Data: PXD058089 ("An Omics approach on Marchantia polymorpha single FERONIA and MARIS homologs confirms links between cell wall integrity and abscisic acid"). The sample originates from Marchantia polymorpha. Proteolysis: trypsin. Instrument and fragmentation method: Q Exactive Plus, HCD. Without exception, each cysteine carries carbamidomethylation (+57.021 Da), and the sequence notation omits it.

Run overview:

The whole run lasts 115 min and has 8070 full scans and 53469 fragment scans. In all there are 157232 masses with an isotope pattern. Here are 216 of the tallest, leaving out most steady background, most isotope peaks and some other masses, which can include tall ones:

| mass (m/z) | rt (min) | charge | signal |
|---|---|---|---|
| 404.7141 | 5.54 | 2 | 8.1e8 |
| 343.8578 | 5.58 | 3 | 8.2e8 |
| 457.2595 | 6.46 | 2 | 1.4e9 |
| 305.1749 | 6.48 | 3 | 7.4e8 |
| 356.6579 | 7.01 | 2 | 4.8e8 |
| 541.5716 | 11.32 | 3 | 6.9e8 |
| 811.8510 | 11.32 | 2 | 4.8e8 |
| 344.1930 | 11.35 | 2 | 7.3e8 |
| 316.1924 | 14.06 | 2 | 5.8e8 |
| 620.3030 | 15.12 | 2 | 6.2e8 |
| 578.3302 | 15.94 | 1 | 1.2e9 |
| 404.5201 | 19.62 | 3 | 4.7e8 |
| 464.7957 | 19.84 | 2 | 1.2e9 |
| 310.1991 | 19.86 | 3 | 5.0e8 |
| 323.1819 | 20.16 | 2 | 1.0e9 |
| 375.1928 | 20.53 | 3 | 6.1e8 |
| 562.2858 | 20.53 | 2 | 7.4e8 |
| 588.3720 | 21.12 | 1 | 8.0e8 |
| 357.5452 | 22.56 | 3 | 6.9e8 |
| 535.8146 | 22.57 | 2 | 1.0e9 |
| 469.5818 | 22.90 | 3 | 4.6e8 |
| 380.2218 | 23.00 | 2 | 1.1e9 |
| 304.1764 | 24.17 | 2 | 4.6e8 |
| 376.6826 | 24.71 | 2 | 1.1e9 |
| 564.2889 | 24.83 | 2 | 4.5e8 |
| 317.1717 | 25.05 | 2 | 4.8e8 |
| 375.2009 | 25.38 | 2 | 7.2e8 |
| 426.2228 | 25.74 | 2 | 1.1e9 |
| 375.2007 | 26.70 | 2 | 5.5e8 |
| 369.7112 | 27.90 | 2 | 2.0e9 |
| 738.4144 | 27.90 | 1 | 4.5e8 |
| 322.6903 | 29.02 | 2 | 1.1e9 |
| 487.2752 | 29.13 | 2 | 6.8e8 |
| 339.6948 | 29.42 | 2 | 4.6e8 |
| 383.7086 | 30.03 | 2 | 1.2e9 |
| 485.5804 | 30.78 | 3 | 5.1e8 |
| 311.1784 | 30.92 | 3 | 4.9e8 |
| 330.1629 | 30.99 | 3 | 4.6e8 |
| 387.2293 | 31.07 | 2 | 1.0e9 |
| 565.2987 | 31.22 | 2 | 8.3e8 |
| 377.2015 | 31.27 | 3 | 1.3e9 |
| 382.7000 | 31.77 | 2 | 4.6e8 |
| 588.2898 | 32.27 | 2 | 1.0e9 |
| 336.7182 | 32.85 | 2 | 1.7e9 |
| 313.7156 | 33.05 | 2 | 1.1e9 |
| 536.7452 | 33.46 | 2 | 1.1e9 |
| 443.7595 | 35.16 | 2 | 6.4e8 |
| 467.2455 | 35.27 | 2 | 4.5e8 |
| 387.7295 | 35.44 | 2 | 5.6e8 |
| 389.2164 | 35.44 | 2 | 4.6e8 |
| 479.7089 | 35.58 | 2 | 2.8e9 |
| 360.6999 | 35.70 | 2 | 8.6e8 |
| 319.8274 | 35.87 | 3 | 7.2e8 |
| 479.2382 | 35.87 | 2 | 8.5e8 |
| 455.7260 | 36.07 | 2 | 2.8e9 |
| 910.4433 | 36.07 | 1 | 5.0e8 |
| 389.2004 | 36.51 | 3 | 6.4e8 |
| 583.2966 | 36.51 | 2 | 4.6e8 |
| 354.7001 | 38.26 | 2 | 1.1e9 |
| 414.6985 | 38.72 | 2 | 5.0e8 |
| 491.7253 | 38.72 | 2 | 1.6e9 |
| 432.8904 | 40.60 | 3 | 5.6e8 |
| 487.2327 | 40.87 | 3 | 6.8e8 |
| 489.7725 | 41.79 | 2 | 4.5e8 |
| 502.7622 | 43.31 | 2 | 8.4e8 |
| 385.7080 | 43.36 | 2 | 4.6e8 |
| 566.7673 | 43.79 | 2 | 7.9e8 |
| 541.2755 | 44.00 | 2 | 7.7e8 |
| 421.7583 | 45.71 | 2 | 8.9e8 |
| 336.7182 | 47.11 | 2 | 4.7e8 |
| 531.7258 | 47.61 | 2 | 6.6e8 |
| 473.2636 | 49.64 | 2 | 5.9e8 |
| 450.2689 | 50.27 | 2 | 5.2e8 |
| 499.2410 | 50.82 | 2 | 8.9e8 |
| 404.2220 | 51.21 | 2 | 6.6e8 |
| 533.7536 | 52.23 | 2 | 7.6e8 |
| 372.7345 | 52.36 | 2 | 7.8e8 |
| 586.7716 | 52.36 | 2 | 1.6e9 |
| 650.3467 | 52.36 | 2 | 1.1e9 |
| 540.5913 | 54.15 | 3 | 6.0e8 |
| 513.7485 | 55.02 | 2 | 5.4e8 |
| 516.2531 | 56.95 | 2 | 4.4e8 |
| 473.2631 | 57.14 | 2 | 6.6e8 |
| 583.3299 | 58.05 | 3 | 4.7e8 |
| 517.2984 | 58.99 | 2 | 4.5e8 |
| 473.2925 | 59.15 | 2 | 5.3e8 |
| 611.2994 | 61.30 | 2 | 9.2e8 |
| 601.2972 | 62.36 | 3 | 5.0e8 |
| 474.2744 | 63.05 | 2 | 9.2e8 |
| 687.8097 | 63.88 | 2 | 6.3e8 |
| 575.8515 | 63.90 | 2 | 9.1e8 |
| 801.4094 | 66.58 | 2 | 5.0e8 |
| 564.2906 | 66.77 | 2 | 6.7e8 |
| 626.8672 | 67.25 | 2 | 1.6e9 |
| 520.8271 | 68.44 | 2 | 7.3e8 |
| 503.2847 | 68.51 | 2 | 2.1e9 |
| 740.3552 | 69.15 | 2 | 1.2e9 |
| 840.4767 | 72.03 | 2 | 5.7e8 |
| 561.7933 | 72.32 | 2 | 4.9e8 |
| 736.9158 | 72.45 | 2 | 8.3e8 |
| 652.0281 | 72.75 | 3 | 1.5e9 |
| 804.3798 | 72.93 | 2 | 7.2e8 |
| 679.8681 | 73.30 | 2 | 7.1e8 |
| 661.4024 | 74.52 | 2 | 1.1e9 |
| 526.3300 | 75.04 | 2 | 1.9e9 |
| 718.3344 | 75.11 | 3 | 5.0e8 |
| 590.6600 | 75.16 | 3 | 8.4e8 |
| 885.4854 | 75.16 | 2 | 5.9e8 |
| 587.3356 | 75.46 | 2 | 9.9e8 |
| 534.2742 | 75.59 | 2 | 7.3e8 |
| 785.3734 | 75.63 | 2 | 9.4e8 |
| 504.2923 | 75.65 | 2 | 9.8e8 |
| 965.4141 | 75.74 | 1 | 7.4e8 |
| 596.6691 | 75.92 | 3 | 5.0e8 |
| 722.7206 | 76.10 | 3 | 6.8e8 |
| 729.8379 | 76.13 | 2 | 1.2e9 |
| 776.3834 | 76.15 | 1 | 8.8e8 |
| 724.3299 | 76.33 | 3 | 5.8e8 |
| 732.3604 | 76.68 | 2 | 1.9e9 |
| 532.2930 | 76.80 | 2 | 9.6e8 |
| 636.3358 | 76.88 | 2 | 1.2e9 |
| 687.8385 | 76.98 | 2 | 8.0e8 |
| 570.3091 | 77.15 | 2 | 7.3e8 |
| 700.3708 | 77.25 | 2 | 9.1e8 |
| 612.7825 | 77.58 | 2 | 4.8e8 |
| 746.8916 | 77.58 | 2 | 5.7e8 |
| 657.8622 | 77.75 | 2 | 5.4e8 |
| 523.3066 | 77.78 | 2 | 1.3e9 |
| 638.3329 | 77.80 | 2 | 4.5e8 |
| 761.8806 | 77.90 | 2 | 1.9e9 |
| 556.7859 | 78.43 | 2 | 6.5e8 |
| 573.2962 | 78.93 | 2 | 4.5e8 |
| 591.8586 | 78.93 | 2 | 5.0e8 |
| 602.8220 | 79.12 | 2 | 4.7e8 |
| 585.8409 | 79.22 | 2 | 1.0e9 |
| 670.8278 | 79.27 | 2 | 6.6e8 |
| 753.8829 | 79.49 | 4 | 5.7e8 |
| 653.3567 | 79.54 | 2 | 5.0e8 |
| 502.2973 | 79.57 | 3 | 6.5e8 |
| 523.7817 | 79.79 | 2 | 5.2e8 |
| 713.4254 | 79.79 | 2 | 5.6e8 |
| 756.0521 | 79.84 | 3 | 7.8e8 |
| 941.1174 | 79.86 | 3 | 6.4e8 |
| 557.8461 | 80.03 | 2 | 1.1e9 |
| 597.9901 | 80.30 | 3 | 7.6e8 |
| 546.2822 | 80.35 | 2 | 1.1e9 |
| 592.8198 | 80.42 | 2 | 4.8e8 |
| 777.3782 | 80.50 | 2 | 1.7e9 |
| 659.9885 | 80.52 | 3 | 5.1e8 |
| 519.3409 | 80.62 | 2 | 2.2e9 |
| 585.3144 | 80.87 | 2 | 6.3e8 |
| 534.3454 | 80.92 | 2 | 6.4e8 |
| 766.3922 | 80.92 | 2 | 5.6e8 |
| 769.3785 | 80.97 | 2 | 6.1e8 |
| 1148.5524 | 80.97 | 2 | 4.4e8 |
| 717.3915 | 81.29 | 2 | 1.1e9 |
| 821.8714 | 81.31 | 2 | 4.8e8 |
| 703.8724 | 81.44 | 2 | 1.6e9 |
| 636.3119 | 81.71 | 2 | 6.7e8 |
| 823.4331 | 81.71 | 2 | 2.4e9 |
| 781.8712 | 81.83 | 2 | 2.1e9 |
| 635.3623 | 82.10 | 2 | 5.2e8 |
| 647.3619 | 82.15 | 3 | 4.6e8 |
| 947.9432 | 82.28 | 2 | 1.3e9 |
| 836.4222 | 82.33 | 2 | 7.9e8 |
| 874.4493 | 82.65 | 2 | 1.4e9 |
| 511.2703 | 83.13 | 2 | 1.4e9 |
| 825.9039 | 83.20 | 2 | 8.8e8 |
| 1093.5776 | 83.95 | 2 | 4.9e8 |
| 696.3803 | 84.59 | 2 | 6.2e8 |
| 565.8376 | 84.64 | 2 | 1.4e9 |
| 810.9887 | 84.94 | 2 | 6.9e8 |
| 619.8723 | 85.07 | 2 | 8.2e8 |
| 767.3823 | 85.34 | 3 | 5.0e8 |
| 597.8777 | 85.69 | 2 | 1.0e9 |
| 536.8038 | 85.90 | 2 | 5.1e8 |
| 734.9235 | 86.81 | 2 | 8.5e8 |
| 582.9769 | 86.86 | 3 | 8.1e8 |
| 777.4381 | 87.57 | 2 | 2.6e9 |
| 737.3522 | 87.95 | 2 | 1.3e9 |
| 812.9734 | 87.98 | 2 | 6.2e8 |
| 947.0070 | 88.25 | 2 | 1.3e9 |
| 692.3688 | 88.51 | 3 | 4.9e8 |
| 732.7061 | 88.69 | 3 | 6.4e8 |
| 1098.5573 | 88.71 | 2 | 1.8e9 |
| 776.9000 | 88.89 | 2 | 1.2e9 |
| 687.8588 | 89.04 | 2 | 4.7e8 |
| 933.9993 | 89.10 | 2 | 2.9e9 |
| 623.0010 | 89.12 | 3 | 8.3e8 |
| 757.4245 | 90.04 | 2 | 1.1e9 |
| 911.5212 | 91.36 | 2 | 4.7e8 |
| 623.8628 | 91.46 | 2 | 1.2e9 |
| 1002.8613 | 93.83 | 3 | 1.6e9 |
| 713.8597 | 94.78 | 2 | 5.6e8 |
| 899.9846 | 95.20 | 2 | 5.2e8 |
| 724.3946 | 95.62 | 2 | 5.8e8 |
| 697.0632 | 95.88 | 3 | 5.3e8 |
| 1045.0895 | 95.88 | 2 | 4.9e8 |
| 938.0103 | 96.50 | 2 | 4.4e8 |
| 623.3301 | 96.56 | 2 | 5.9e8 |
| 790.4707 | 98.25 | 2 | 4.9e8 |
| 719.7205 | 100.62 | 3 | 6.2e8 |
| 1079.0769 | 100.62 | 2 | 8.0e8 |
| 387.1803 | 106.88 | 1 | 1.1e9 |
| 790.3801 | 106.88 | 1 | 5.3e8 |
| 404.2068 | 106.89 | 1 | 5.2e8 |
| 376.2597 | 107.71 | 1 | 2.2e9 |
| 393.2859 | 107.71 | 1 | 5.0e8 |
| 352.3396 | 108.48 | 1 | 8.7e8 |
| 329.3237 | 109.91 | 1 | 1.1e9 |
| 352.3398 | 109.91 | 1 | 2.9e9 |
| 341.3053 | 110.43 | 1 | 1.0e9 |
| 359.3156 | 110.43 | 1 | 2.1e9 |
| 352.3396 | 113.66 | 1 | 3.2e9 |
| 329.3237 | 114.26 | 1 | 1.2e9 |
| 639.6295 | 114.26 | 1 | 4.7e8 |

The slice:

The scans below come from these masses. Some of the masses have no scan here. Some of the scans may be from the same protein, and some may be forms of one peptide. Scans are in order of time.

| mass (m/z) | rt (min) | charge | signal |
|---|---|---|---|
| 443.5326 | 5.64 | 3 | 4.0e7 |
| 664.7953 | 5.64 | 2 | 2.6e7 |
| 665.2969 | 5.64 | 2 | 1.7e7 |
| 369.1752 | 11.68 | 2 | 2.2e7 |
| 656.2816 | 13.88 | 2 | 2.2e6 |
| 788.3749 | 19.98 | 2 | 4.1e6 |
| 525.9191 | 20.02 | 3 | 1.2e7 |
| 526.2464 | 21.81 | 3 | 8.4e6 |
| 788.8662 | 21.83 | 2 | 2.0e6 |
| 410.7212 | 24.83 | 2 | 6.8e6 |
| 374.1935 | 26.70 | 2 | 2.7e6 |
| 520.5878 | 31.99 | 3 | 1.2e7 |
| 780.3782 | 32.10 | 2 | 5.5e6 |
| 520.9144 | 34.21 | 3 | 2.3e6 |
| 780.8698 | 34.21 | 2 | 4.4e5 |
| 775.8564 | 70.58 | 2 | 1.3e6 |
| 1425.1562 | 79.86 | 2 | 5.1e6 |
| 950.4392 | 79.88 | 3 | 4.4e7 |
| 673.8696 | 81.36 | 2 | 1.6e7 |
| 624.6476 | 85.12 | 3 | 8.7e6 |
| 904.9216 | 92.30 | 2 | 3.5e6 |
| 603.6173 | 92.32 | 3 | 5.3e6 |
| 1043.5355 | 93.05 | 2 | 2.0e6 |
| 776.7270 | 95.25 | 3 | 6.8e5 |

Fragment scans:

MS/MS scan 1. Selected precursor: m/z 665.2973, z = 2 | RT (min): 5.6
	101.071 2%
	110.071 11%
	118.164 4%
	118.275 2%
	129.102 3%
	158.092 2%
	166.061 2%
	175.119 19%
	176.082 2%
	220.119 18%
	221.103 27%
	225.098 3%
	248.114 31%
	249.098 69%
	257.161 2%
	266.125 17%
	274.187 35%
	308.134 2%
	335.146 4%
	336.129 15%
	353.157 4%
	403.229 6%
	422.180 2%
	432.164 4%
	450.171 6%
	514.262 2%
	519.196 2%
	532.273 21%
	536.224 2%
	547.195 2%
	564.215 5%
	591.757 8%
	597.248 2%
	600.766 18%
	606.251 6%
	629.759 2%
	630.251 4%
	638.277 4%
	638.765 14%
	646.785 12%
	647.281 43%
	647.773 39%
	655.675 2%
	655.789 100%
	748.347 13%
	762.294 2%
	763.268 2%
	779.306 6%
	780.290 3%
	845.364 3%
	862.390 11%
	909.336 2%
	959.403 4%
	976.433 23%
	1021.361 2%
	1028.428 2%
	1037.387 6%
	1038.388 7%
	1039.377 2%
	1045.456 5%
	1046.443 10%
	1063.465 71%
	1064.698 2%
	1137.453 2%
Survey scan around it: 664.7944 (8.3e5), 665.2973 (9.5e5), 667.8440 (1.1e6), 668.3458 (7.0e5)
Putative IDs: {"QHSNNTDEEVR as its M+1 isotope": 0.99}
From: Uncharacterized protein (AXG93_4697s1190, A0A176VQA4)
Interpreted peaks:
a(1)	101.071
H immonium	110.071
y(1)-NH3	158.092
y(1)	175.119
internal-HS	225.098
b(2)-H2O	248.114
b(2)-NH3	249.098
y(2)-NH3	257.161
b(2)	266.125
y(2)	274.187
b(3)-H2O	335.146
b(3)-NH3	336.129
b(3)	353.157
y(3)	403.229
b(4)-NH3	450.171
y(4)-H2O	514.262
b(9)-H2O++	519.196
y(4)	532.273
b(5)-NH3	564.215
y(10)-H2O++	591.757
y(10)++	600.766
prec-H2O++	655.789
y(6)	748.347
b(7)-H2O	779.306
b(7)-NH3	780.290
y(7)-NH3	845.364
y(7)	862.390
b(8)-NH3	909.336
y(8)-NH3	959.403
y(8)	976.433
b(9)-H2O	1037.387
b(9)-H2O isotope	1038.388
y(9)-H2O	1045.456
y(9)-NH3	1046.443
y(9)	1063.465
b(10)-NH3	1137.453

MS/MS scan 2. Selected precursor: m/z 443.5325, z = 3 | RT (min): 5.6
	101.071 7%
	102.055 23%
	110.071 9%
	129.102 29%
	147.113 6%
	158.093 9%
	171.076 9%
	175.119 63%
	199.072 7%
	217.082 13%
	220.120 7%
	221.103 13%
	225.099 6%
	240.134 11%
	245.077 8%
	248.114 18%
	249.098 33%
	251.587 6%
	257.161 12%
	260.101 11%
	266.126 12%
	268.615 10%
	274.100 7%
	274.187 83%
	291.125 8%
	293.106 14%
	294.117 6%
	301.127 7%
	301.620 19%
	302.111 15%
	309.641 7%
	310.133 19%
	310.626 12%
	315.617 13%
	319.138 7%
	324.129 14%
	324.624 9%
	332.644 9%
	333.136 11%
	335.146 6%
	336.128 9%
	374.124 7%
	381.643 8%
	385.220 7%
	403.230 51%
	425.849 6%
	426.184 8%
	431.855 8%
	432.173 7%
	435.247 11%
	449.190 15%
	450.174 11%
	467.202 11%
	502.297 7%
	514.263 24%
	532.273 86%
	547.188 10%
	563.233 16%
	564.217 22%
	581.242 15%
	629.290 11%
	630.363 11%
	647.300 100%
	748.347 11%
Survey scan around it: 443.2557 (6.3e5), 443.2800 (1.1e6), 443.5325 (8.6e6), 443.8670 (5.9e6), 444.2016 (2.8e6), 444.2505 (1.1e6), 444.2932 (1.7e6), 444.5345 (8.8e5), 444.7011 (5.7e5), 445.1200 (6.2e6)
Putative IDs: {"QHSNNTDEEVR": 0.99}
From: Uncharacterized protein (AXG93_4697s1190, A0A176VQA4)
Interpreted peaks:
a(1)	101.071
E immonium	102.055
H immonium	110.071
y(1)-NH3	158.093
y(1)	175.119
internal-TD-H2O	199.072
internal-TD	217.082
b(4)-H2O++	225.099
internal-DE	245.077
b(2)-H2O	248.114
b(2)-NH3	249.098
y(2)-NH3	257.161
b(2)	266.126
y(2)	274.187
b(5)++	291.125
b(6)-H2O++	332.644
b(6)-NH3++	333.136
b(3)-H2O	335.146
b(3)-NH3	336.128
y(3)-H2O	385.220
y(3)	403.230
b(4)-H2O	449.190
b(4)-NH3	450.174
b(4)	467.202
y(4)-H2O	514.263
y(4)	532.273
b(5)-H2O	563.233
b(5)-NH3	564.217
b(5)	581.242
y(5)-H2O	629.290
y(5)	647.300
y(6)	748.347

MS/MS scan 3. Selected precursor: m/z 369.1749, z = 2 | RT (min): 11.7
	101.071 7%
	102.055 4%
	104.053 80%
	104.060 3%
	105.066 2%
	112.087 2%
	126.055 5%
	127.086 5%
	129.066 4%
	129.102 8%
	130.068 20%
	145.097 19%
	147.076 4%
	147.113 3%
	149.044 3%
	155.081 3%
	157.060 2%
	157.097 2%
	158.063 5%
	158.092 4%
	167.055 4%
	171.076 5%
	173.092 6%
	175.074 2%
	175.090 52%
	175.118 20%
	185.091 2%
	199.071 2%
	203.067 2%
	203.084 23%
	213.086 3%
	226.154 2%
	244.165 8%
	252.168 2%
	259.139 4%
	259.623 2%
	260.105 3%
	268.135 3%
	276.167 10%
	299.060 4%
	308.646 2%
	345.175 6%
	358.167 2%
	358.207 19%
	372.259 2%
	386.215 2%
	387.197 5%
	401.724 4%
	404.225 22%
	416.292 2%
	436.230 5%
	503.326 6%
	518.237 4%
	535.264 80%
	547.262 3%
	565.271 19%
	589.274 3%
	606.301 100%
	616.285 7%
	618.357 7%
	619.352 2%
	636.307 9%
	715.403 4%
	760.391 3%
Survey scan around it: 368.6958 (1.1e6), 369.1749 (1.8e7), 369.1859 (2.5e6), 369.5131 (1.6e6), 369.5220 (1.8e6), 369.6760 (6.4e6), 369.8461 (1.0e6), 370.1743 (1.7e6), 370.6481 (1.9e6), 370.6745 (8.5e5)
Putative IDs: no confident match

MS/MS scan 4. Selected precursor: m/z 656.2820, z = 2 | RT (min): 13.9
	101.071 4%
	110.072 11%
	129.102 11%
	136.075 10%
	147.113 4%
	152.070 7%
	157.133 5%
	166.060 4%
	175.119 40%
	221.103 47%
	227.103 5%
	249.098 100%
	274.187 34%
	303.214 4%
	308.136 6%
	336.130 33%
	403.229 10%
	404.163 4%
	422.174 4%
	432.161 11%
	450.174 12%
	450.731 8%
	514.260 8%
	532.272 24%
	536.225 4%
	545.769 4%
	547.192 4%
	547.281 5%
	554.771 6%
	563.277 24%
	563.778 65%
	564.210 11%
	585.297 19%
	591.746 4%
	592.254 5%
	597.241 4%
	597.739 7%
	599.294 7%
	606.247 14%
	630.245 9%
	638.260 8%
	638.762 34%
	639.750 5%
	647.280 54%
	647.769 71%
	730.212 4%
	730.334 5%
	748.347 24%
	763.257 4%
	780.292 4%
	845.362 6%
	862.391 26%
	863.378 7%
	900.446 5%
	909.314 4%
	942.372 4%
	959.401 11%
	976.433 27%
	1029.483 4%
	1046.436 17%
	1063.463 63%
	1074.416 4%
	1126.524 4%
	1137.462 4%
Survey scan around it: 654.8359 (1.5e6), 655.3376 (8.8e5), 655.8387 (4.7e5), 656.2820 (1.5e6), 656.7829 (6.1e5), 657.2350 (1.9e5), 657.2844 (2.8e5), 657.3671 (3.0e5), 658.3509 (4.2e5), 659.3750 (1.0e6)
Relative to scan 2, this peptide measures about 17.03 Da lighter. Shared peaks include scan 2's y(1), y(2), y(3), y(4) and y(6). Moved by the same mass: that scan's b(2) to 249.098, b(4) to 450.174, b(5) to 564.210.
Putative IDs: {"[-17.0265]-QHSNNTDEEVR": 0.99}
From: Uncharacterized protein (AXG93_4697s1190, A0A176VQA4)
Interpreted peaks:
Q immonium	101.071
H immonium	110.072
y(1)	175.119
a(2)	221.103
b(2)	249.098
y(2)	274.187
a(3)	308.136
b(3)	336.130
y(3)	403.229
b(4)-H2O	432.161
b(4)	450.174
y(4)-H2O	514.260
y(4)	532.272
a(5)	536.225
b(5)-NH3	547.192
b(5)	564.210
y(10)-NH3++	592.254
prec-H2O++	647.280
prec-NH3++	647.769
y(6)-H2O	730.334
y(6)	748.347
b(7)-NH3	763.257
b(7)	780.292
y(7)-NH3	845.362
y(7)	862.391
y(8)-NH3	959.401
y(8)	976.433
y(9)-NH3	1046.436
y(9)	1063.463

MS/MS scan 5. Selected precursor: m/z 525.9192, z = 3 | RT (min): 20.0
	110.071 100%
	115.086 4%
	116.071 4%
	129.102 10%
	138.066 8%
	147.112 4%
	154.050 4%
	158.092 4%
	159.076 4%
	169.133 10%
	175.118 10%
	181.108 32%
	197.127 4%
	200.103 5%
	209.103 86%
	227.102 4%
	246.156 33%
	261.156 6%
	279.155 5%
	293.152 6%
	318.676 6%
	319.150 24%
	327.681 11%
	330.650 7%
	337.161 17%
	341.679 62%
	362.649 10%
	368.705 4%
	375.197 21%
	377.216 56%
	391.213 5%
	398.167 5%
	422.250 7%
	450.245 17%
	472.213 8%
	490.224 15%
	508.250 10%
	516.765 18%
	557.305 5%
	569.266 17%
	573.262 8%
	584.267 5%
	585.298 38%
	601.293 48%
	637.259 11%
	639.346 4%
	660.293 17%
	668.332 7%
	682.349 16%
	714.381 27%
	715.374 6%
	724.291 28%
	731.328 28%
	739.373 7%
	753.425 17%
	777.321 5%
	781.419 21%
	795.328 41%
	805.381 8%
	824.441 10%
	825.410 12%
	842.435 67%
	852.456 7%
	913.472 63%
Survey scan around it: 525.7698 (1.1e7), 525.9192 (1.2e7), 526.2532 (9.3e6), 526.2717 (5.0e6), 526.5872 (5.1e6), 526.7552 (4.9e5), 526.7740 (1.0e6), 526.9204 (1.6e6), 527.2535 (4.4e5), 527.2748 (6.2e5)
Putative IDs: {"IGREEPVASM[+15.9949]DNGGK": 0.99}
From: Coatomer subunit beta' (Mp_3g04060, A0AAF6AX93)
Interpreted peaks:
y(1)-H2O	129.102
y(1)	147.112
y(3)	261.156
b(5)++	293.152
y(7)-CH4SO++	330.650
b(6)++	341.679
y(7)++	362.649
y(4)	375.197
b(7)++	391.213
y(8)++	398.167
y(5)-H2O	472.213
y(5)	490.224
a(5)	557.305
y(6)-CH4SO	573.262
b(5)	585.298
y(6)	637.259
y(7)-CH4SO	660.293
b(6)	682.349
y(7)	724.291
y(8)-CH4SO	731.328
a(7)	753.425
y(8)-H2O	777.321
b(7)	781.419
y(8)	795.328
b(8)	852.456
Probably co-isolated: HAQLPEEAR/2 at m/z 525.77, with y(1) 175.118, b(2) 209.103, y(2) 246.156, b(3) 337.161, b(4) 450.245, y(5) 601.293, y(6) 714.381, b(7) 805.381, y(7) 842.435, y(8) 913.472

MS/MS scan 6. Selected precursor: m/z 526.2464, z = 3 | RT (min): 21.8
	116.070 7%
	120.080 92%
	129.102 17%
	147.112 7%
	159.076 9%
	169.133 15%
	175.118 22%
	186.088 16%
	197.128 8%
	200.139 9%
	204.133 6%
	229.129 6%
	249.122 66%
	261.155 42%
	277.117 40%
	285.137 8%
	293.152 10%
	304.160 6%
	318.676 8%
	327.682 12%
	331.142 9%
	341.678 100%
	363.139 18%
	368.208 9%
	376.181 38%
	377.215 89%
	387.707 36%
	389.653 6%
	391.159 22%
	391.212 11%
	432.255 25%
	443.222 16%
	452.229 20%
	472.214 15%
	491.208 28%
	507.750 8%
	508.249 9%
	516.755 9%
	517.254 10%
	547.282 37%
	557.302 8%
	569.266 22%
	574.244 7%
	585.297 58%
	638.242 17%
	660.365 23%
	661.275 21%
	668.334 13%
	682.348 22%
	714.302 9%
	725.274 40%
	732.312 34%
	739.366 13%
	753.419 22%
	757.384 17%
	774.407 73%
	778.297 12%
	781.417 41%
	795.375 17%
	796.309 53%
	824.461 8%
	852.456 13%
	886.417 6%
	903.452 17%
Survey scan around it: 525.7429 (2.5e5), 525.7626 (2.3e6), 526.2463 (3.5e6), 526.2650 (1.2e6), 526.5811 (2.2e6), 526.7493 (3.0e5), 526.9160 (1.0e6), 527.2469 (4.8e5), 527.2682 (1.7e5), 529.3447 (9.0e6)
Against scan 5, this peptide measures about 0.98 Da heavier. Shared peaks include scan 5's b(5)++, b(6), b(6)++, b(7), b(7)++, b(8), y(1) and y(3). Shifted by that mass, divided by the ion's charge: that scan's y(4) to 376.181, y(5) to 491.208, y(6) to 638.242, y(7) to 725.274, y(7)++ to 363.139.
Putative IDs: {"IGREEPVASM[+15.9949]DN[+0.9840]GGK": 0.99}
From: Coatomer subunit beta' (Mp_3g04060, A0AAF6AX93)
Interpreted peaks:
y(1)-H2O	129.102
y(1)	147.112
y(2)	204.133
y(3)	261.155
b(5)++	293.152
y(7)-CH4SO++	331.142
b(6)++	341.678
y(7)++	363.139
y(4)	376.181
y(8)-H2O++	389.653
b(7)++	391.212
internal-GREE	472.214
y(5)	491.208
a(5)	557.302
y(6)-CH4SO	574.244
b(5)	585.297
y(6)	638.242
y(7)-CH4SO	661.275
b(6)	682.348
y(7)	725.274
y(8)-CH4SO	732.312
a(7)	753.419
y(8)-H2O	778.297
b(7)	781.417
y(8)	796.309
a(8)	824.461
b(8)	852.456

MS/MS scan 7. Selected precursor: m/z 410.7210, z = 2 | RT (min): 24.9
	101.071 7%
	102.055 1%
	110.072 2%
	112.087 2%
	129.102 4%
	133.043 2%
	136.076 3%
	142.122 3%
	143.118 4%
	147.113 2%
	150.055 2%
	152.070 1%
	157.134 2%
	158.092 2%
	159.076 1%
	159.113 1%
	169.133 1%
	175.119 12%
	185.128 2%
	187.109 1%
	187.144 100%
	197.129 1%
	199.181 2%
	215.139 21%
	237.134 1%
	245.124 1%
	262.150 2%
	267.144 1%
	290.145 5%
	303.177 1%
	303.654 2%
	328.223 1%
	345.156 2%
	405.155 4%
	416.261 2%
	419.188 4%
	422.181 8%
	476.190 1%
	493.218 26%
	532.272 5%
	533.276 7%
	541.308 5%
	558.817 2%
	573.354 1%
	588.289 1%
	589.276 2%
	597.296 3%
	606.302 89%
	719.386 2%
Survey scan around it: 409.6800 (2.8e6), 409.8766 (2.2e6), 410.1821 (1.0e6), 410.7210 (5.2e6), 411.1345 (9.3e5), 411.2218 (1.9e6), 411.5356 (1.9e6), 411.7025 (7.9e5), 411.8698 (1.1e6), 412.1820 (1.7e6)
Putative IDs: {"TILACSR": 0.99}
From: Uncharacterized protein (AXG93_4697s1190, A0A176VQA4)
Interpreted peaks:
R-NH3 immonium	112.087
C(cam) immonium	133.043
internal-LA-CO	157.134
y(1)-NH3	158.092
y(1)	175.119
internal-LA	185.128
a(2)	187.144
b(2)-H2O	197.129
b(2)	215.139
y(2)-NH3	245.124
y(2)	262.150
y(5)++	303.654
b(3)	328.223
internal-LAC	345.156
y(3)-NH3	405.155
y(3)	422.181
y(4)-NH3	476.190
y(4)	493.218
y(5)-H2O	588.289
y(5)-NH3	589.276
y(5)	606.302
y(6)	719.386

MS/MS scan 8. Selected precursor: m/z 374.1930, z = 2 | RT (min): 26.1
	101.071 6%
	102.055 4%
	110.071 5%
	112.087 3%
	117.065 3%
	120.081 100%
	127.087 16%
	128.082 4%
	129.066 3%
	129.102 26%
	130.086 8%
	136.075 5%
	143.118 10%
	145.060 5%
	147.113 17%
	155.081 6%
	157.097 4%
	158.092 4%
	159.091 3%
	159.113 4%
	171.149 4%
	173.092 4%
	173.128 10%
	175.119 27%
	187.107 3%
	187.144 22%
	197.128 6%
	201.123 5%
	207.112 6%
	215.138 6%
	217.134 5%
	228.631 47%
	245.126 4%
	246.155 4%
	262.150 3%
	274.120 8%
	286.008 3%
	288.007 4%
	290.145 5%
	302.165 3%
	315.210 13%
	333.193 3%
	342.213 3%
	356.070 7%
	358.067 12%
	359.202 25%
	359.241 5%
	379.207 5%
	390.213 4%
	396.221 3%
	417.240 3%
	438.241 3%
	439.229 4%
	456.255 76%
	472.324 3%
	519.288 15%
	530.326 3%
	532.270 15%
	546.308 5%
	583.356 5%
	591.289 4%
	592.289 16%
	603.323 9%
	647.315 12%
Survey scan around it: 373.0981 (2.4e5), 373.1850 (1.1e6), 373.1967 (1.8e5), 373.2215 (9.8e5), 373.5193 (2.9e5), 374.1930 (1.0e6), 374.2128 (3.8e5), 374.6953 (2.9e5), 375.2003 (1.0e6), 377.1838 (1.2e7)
Putative IDs: {"GSFPPSR": 0.75}
From: Coatomer subunit beta' (Mp_3g04060, A0AAF6AX93), if the peptide is right
Interpreted peaks:
R-NH3 immonium	112.087
a(2)	117.065
F immonium	120.081
b(2)	145.060
y(1)-NH3	158.092
y(1)	175.119
y(4)++	228.631
y(2)-NH3	245.126
y(2)	262.150
b(3)-H2O	274.120
y(5)++	302.165
y(3)	359.202
y(4)-H2O	438.241
y(4)-NH3	439.229
y(4)	456.255
y(5)	603.323

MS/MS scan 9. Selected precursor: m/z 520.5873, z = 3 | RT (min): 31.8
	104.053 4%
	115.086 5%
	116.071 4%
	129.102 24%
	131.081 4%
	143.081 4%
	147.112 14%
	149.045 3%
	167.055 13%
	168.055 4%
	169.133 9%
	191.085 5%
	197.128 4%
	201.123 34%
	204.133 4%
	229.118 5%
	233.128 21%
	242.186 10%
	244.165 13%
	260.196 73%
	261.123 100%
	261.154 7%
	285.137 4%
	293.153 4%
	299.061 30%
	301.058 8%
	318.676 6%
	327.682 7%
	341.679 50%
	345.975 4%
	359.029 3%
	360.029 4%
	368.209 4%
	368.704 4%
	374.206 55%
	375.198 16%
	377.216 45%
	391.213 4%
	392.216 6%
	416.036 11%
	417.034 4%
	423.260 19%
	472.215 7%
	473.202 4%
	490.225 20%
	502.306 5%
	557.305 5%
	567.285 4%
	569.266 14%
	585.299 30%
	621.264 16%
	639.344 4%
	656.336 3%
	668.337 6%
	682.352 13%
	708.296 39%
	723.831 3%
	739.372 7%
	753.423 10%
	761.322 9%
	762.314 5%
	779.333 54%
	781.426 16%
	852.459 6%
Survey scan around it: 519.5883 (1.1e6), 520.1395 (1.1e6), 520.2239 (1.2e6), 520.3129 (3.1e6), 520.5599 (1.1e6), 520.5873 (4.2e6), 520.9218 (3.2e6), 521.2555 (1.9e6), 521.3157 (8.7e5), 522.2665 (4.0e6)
Against scan 5, this peptide measures about 16.00 Da lighter. Shared peaks include scan 5's b(6)++, b(7), b(7)++, b(8), y(1), y(3), y(4) and y(5). Shifted by that mass: scan 5's y(6) to 621.264, y(7) to 708.296, y(8) to 779.333.
Putative IDs: {"IGREEPVASMDNGGK": 0.99}
From: Coatomer subunit beta' (Mp_3g04060, A0AAF6AX93)
Interpreted peaks:
M immonium	104.053
y(1)-H2O	129.102
y(3)++	131.081
y(1)	147.112
y(2)	204.133
y(3)	261.154
b(5)++	293.153
b(6)++	341.679
y(4)	375.198
b(7)++	391.213
y(5)-H2O	472.215
y(5)-NH3	473.202
y(5)	490.225
a(5)	557.305
b(5)-H2O	567.285
b(5)	585.299
y(6)	621.264
b(6)	682.352
y(7)	708.296
y(14)++	723.831
a(7)	753.423
y(8)-H2O	761.322
y(8)-NH3	762.314
y(8)	779.333
b(7)	781.426
b(8)	852.459

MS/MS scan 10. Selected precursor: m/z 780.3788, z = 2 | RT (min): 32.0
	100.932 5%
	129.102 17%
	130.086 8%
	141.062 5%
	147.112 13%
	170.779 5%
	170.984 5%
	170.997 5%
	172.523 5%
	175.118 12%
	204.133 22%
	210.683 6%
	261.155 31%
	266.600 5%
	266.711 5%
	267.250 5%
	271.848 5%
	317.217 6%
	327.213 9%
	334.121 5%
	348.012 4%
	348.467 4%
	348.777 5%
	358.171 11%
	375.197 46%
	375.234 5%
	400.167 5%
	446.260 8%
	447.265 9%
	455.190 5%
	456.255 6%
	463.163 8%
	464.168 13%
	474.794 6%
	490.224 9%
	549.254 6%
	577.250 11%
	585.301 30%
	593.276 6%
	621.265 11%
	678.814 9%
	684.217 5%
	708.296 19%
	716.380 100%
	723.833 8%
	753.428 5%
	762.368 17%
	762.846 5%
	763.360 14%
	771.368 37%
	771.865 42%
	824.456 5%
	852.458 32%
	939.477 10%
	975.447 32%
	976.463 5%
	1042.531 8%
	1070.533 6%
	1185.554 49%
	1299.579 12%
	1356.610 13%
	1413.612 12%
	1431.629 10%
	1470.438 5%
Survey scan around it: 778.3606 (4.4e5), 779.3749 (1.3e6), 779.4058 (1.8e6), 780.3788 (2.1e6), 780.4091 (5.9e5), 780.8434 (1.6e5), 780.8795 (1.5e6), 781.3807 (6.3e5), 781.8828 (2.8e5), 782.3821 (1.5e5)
The same neutral mass as scan 9, at another charge and at about the same time. The peaks in common include scan 9's y(1), y(2), y(3), y(4), y(5), y(6), y(7) and y(14)++.
Putative IDs: {"IGREEPVASMDNGGK": 0.99}
From: Coatomer subunit beta' (Mp_3g04060, A0AAF6AX93)
Interpreted peaks:
y(1)-H2O	129.102
y(1)-NH3	130.086
y(1)	147.112
y(2)	204.133
y(3)	261.155
b(3)	327.213
y(4)-NH3	358.171
y(4)	375.197
b(4)	456.255
y(5)	490.224
b(5)	585.301
b(11)++	593.276
y(6)	621.265
b(13)++	678.814
y(7)	708.296
y(14)++	723.833
prec-H2O++	771.368
prec-NH3++	771.865
a(8)	824.456
b(8)	852.458
b(9)	939.477
y(10)	975.447
a(10)	1042.531
b(10)	1070.533
b(11)	1185.554
b(12)	1299.579
b(13)	1356.610

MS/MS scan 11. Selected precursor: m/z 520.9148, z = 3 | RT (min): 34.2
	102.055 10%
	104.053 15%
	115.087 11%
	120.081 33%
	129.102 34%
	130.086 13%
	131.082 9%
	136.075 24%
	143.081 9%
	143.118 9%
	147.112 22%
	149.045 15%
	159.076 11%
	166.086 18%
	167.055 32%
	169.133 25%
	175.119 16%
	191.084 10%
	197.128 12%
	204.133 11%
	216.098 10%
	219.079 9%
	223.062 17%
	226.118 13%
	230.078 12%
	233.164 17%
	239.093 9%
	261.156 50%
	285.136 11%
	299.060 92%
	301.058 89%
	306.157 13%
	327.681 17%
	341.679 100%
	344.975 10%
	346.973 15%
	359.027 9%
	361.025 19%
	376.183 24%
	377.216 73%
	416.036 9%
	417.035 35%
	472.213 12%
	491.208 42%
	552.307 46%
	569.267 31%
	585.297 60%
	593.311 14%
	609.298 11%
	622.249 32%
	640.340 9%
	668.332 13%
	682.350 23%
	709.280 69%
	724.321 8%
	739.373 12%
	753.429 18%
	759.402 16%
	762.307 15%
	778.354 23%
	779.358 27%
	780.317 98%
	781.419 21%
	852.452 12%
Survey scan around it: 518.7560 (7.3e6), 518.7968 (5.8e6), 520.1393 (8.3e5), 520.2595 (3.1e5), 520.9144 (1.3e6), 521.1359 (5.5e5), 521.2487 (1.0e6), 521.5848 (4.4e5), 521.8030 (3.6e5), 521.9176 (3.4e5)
Relative to scan 10, the neutral mass is about 0.98 Da heavier. Shared peaks include scan 10's b(5), b(8), y(1), y(2) and y(3). Shifted by that mass, divided by the ion's charge: scan 10's y(4) to 376.183, y(5) to 491.208, y(6) to 622.249, y(7) to 709.280, y(14)++ to 724.321.
Putative IDs: {"IGREEPVASMDN[+0.9840]GGK": 0.99}
From: Coatomer subunit beta' (Mp_3g04060, A0AAF6AX93)
Interpreted peaks:
E immonium	102.055
M immonium	104.053
y(1)-H2O	129.102
y(1)-NH3	130.086
y(3)++	131.082
a(2)	143.118
y(1)	147.112
y(2)	204.133
internal-N[+0.9840]GG	230.078
y(3)	261.156
b(6)++	341.679
y(4)	376.183
internal-GREE	472.213
y(5)	491.208
b(5)	585.297
y(6)	622.249
b(6)	682.350
y(7)	709.280
y(14)++	724.321
y(8)-H2O	762.307
y(8)	780.317
b(7)	781.419
b(8)	852.452

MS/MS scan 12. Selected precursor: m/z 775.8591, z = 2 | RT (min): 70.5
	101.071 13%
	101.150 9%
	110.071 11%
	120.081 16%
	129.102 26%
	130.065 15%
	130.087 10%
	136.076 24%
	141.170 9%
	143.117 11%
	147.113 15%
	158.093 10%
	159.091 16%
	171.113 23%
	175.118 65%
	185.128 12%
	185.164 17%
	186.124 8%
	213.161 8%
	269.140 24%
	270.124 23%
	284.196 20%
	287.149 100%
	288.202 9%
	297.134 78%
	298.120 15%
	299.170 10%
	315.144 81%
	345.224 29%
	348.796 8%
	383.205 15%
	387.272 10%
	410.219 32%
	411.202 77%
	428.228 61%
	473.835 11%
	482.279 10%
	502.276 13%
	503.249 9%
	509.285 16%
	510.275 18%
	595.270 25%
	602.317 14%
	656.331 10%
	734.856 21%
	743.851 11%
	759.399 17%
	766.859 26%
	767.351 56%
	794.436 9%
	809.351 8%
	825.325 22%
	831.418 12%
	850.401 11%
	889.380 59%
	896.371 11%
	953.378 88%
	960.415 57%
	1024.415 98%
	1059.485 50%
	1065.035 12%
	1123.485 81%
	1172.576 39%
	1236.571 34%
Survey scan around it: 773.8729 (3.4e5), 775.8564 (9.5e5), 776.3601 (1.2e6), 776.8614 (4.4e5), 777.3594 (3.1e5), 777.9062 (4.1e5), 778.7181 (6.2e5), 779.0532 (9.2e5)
Putative IDs: {"QWIVAGADDM[+15.9949]CIR": 0.99}
From: Coatomer subunit beta' (Mp_3g04060, A0AAF6AX93)
Interpreted peaks:
a(1)	101.071
internal-VA-CO	143.117
y(1)-NH3	158.093
W immonium	159.091
internal-VA	171.113
y(1)	175.118
internal-IV-CO	185.164
internal-IV	213.161
internal-IVA	284.196
a(2)	287.149
y(2)	288.202
b(2)-H2O	297.134
b(2)-NH3	298.120
internal-VAGA	299.170
b(2)	315.144
b(3)-H2O	410.219
b(3)-NH3	411.202
b(3)	428.228
b(4)-H2O	509.285
b(4)-NH3	510.275
y(4)	595.270
prec-H2O++	766.859
y(6)	825.325
y(8)-CH4SO	889.380
y(8)	953.378
y(9)-CH4SO	960.415
y(9)	1024.415
y(10)-CH4SO	1059.485
y(10)	1123.485
y(11)-CH4SO	1172.576
y(11)	1236.571

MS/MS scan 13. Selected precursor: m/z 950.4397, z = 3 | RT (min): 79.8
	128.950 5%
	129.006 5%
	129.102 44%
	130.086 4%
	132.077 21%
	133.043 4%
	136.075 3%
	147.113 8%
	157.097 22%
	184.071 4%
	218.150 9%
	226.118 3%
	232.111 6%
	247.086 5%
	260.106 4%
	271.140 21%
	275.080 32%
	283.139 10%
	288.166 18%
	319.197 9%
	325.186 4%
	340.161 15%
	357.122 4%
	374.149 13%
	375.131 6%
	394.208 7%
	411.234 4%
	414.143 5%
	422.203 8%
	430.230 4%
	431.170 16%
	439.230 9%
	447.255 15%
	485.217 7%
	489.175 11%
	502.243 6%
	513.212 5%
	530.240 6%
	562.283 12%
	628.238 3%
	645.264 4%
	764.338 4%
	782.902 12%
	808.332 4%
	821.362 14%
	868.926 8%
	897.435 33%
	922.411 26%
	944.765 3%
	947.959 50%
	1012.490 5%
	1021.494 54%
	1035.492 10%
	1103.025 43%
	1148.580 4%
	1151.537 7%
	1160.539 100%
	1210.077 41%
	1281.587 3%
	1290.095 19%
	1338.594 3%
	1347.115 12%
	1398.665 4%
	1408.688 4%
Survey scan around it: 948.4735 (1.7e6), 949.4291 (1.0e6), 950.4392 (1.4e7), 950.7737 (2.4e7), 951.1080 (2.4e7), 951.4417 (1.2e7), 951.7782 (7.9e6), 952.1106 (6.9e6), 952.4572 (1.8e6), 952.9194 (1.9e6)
Putative IDs: {"GVNCVDYFTGGDRPYLITGSDDQTAK": 0.99}
From: Coatomer subunit beta' (Mp_3g04060, A0AAF6AX93)
Interpreted peaks:
a(2)	129.102
y(1)-NH3	130.086
C(cam) immonium	133.043
Y immonium	136.075
y(1)	147.113
b(2)	157.097
y(2)	218.150
internal-CV-CO	232.111
internal-NC-CO	247.086
internal-CV	260.106
b(3)	271.140
internal-NC	275.080
y(3)	319.197
internal-VNC	374.149
internal-CVD	375.131
b(4)-NH3	414.143
y(4)-NH3	430.230
b(4)	431.170
y(4)	447.255
internal-NCVD	489.175
a(5)	502.243
b(5)-NH3	513.212
b(5)	530.240
y(5)	562.283
b(6)-NH3	628.238
b(6)	645.264
y(7)	764.338
y(14)++	782.902
b(7)	808.332
y(8)	821.362
y(16)++	868.926
y(17)++	897.435
y(9)	922.411
prec-NH3+++	944.765
y(18)++	947.959
y(19)-H2O++	1012.490
y(19)++	1021.494
y(10)	1035.492
y(20)++	1103.025
y(11)	1148.580
y(21)-H2O++	1151.537
y(21)++	1160.539
y(22)++	1210.077
y(23)++	1290.095
y(24)-NH3++	1338.594
y(24)++	1347.115
y(13)	1408.688

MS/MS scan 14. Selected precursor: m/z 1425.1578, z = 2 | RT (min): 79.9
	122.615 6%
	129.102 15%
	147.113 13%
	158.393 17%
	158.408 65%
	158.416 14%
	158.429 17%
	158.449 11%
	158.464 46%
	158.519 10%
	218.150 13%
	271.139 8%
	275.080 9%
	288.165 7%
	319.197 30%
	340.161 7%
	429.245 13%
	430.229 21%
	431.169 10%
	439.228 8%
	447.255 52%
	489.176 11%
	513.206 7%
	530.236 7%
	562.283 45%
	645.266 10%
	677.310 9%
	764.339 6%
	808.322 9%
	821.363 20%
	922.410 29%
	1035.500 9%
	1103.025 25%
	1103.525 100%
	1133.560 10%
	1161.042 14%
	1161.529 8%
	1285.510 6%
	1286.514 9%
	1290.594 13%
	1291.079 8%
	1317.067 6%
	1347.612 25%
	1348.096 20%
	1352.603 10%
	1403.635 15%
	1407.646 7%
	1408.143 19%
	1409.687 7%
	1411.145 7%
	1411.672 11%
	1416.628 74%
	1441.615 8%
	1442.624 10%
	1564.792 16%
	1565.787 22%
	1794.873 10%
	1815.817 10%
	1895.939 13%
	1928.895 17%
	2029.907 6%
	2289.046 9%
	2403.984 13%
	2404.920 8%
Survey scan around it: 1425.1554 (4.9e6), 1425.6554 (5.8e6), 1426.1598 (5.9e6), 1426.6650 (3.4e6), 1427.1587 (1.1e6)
The same neutral mass as scan 13, in a different charge state and at about the same time. The peaks in common include scan 13's y(3), y(4), y(5), y(7), y(8), y(9), y(10) and y(20)++.
Putative IDs: {"GVNCVDYFTGGDRPYLITGSDDQTAK": 0.99}
From: Coatomer subunit beta' (Mp_3g04060, A0AAF6AX93)
Interpreted peaks:
a(2)	129.102
y(1)	147.113
y(2)	218.150
b(3)	271.139
internal-NC	275.080
y(3)	319.197
y(4)-H2O	429.245
y(4)-NH3	430.229
b(4)	431.169
y(4)	447.255
internal-NCVD	489.176
b(5)-NH3	513.206
b(5)	530.236
y(5)	562.283
b(6)	645.266
y(6)	677.310
y(7)	764.339
b(7)	808.322
y(8)	821.363
y(9)	922.410
y(10)	1035.500
y(20)++	1103.025
b(12)	1285.510
b(12) isotope	1286.514
prec-NH3++	1416.628
b(13)	1441.615
b(13) isotope	1442.624
y(14)	1564.792
y(14) isotope	1565.787

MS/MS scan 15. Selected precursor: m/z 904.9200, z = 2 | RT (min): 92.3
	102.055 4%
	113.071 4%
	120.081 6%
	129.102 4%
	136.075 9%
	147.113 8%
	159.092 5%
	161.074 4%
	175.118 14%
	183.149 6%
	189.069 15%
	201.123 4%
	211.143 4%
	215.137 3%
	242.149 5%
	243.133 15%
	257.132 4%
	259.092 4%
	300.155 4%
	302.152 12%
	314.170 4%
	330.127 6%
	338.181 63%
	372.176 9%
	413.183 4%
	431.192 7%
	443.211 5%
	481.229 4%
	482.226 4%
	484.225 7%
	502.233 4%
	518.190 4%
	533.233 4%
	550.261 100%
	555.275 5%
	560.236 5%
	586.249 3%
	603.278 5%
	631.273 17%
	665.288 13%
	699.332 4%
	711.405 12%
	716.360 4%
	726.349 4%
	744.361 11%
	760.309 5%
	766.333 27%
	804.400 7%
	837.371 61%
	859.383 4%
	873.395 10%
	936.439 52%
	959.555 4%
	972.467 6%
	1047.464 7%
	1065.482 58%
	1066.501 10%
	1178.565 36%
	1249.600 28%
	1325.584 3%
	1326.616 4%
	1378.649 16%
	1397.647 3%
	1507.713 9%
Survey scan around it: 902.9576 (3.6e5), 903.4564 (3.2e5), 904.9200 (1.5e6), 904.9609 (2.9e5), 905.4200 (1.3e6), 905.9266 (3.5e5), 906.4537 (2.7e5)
Putative IDs: {"GMLEEALEVATDPDYR": 0.99}
From: Coatomer subunit beta' (Mp_3g04060, A0AAF6AX93)
Interpreted peaks:
E immonium	102.055
Y immonium	136.075
a(2)	161.074
y(1)	175.118
b(2)	189.069
internal-LE-CO	215.137
internal-LE	243.133
internal-EE	259.092
internal-EVA	300.155
b(3)	302.152
internal-EAL	314.170
internal-EEA	330.127
y(2)	338.181
internal-LEE	372.176
b(4)-H2O	413.183
b(4)	431.192
internal-LEEA	443.211
y(4)-NH3	533.233
y(4)	550.261
b(5)	560.236
a(6)	603.278
b(6)	631.273
y(5)	665.288
a(7)	716.360
b(7)-H2O	726.349
b(7)	744.361
y(6)	766.333
y(7)	837.371
b(8)	873.395
y(8)	936.439
b(9)	972.467
y(9)-H2O	1047.464
y(9)	1065.482
y(10)	1178.565
y(11)	1249.600
y(12)	1378.649

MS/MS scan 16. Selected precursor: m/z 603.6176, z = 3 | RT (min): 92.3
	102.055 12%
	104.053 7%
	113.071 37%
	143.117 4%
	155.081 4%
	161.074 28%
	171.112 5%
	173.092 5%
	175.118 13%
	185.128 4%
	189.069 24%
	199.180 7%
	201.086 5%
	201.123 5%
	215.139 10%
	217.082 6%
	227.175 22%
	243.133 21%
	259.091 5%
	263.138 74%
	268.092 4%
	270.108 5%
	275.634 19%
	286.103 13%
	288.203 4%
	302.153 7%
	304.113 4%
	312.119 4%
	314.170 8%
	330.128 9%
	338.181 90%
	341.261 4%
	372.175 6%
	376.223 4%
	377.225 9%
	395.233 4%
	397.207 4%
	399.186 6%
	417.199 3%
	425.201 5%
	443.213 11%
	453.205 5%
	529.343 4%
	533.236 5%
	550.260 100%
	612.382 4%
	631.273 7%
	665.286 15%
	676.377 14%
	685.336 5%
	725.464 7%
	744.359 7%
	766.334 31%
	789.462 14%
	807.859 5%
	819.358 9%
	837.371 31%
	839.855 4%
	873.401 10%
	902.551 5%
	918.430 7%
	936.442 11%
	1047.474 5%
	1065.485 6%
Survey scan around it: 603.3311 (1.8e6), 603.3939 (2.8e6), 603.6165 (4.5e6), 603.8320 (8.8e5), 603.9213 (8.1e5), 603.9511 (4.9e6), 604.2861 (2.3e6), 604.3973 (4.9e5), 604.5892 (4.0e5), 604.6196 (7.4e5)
Same neutral mass as scan 15, in a different charge state and at about the same time. Recurring here: that scan's y(1), y(2), y(4), y(5), y(6), y(7), y(8) and y(9).
Putative IDs: {"GMLEEALEVATDPDYR": 0.99}
From: Coatomer subunit beta' (Mp_3g04060, A0AAF6AX93)
Interpreted peaks:
E immonium	102.055
M immonium	104.053
internal-VA-CO	143.117
internal-AT-H2O	155.081
a(2)	161.074
internal-VA	171.112
internal-AT	173.092
y(1)	175.118
internal-AL	185.128
b(2)	189.069
internal-EA	201.086
internal-LE-CO	215.139
internal-TD	217.082
internal-LE	243.133
internal-EE	259.091
y(4)++	275.634
b(3)	302.153
internal-EEA-H2O	312.119
internal-EAL	314.170
internal-EEA	330.128
y(2)	338.181
internal-LEE	372.175
internal-LEEA	443.213
y(3)	453.205
y(4)	550.260
b(6)	631.273
y(5)	665.286
b(7)	744.359
y(6)	766.334
y(7)-H2O	819.358
y(7)	837.371
b(8)	873.401
y(8)-H2O	918.430
y(8)	936.442
y(9)-H2O	1047.474
y(9)	1065.485

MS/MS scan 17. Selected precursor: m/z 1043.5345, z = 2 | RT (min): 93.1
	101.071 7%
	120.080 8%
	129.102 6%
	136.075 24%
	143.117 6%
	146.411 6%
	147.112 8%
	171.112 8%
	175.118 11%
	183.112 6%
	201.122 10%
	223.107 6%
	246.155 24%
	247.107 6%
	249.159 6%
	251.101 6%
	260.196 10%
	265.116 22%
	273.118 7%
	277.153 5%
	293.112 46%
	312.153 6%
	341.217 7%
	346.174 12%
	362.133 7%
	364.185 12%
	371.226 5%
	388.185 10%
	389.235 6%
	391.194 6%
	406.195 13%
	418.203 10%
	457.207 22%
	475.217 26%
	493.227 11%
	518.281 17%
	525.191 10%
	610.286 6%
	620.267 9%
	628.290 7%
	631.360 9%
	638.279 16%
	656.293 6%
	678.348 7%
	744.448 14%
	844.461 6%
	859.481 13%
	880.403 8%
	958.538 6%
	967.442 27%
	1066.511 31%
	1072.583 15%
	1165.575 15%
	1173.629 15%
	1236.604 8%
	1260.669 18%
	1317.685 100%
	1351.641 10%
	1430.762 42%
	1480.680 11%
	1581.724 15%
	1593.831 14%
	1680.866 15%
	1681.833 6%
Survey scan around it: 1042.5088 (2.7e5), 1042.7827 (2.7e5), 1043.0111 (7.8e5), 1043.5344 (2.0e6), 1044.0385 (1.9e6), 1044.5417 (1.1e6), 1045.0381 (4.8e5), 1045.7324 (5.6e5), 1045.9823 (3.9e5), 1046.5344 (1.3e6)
Putative IDs: {"EYLSYLGSTNVDLIEELK": 0.99}
From: Coatomer subunit beta' (Mp_3g04060, A0AAF6AX93)
Interpreted peaks:
y(1)-H2O	129.102
Y immonium	136.075
internal-LG-CO	143.117
y(1)	147.112
internal-LG	171.112
internal-LS-H2O	183.112
internal-LS	201.122
internal-SY-CO	223.107
internal-YL-CO	249.159
internal-SY	251.101
y(2)	260.196
a(2)	265.116
internal-YL	277.153
b(2)	293.112
internal-YLS-H2O	346.174
internal-YLS	364.185
y(3)-H2O	371.226
b(3)-H2O	388.185
y(3)	389.235
b(3)	406.195
b(4)-H2O	475.217
b(4)	493.227
y(4)	518.281
y(5)	631.360
b(5)-H2O	638.279
b(5)	656.293
y(6)	744.448
y(7)	859.481
y(8)	958.538
y(9)	1072.583
y(10)	1173.629
y(11)	1260.669
y(12)	1317.685
y(13)	1430.762
y(14)	1593.831
y(15)	1680.866

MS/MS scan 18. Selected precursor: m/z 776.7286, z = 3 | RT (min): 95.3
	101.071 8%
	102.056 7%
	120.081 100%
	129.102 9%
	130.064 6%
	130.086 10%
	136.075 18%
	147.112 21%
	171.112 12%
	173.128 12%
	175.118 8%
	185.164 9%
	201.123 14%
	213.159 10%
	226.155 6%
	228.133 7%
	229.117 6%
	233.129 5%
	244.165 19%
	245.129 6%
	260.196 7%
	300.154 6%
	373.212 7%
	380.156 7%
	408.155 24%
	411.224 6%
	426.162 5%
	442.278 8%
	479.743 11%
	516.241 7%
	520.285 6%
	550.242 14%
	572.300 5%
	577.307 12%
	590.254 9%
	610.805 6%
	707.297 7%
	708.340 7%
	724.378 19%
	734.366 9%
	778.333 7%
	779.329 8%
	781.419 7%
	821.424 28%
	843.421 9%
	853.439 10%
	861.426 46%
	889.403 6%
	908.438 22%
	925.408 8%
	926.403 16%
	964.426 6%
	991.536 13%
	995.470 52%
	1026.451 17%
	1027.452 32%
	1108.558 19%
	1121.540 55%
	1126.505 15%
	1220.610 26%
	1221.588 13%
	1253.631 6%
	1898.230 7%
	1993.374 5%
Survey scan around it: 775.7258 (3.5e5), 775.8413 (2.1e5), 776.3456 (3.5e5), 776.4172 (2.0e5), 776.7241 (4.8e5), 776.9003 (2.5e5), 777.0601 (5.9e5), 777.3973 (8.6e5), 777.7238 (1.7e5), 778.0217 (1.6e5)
Putative IDs: unidentified

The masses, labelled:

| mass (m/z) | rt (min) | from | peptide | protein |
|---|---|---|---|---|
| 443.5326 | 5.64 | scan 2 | QHSNNTDEEVR | Uncharacterized protein (A0A176VQA4) |
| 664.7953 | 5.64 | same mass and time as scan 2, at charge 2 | QHSNNTDEEVR | Uncharacterized protein (A0A176VQA4) |
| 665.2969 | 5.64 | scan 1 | QHSNNTDEEVR as its M+1 isotope | Uncharacterized protein (A0A176VQA4) |
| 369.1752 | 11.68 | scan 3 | unlabelled | - |
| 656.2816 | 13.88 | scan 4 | [-17.0265]-QHSNNTDEEVR | Uncharacterized protein (A0A176VQA4) |
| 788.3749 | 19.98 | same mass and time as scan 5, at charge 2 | IGREEPVASM[+15.9949]DNGGK | Coatomer subunit beta' (A0AAF6AX93) |
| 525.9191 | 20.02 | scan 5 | IGREEPVASM[+15.9949]DNGGK | Coatomer subunit beta' (A0AAF6AX93) |
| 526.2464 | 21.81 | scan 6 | IGREEPVASM[+15.9949]DN[+0.9840]GGK | Coatomer subunit beta' (A0AAF6AX93) |
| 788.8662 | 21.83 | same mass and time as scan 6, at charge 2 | IGREEPVASM[+15.9949]DN[+0.9840]GGK | Coatomer subunit beta' (A0AAF6AX93) |
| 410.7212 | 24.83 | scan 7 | TILACSR | Uncharacterized protein (A0A176VQA4) |
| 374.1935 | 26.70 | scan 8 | GSFPPSR (uncertain) | Coatomer subunit beta' (A0AAF6AX93), if the peptide is right |
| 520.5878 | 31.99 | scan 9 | IGREEPVASMDNGGK | Coatomer subunit beta' (A0AAF6AX93) |
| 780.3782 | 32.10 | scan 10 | IGREEPVASMDNGGK | Coatomer subunit beta' (A0AAF6AX93) |
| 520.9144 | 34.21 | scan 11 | IGREEPVASMDN[+0.9840]GGK | Coatomer subunit beta' (A0AAF6AX93) |
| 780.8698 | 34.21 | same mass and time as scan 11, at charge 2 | IGREEPVASMDN[+0.9840]GGK | Coatomer subunit beta' (A0AAF6AX93) |
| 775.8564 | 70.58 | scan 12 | QWIVAGADDM[+15.9949]CIR | Coatomer subunit beta' (A0AAF6AX93) |
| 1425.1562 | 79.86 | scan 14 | GVNCVDYFTGGDRPYLITGSDDQTAK | Coatomer subunit beta' (A0AAF6AX93) |
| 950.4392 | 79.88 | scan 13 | GVNCVDYFTGGDRPYLITGSDDQTAK | Coatomer subunit beta' (A0AAF6AX93) |
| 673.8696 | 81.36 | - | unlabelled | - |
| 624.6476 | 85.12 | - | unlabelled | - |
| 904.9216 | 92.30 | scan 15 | GMLEEALEVATDPDYR | Coatomer subunit beta' (A0AAF6AX93) |
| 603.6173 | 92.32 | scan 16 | GMLEEALEVATDPDYR | Coatomer subunit beta' (A0AAF6AX93) |
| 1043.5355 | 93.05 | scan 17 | EYLSYLGSTNVDLIEELK | Coatomer subunit beta' (A0AAF6AX93) |
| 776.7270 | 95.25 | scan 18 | unlabelled | - |

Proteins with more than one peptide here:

- Scans 1, 2, 4 and 7: 2 peptides of Uncharacterized protein (AXG93_4697s1190, A0A176VQA4). These scans cover residues 54-64 and 199-205 of its 222 residues.
- Scans 5, 6, 9, 10, 11, 12, 13, 14, 15, 16 and 17: 5 peptides of Coatomer subunit beta' (Mp_3g04060, A0AAF6AX93). These scans cover residues 70-82, 187-212, 299-313, 630-645 and 824-841 of its 916 residues. Scan 8 may belong here too.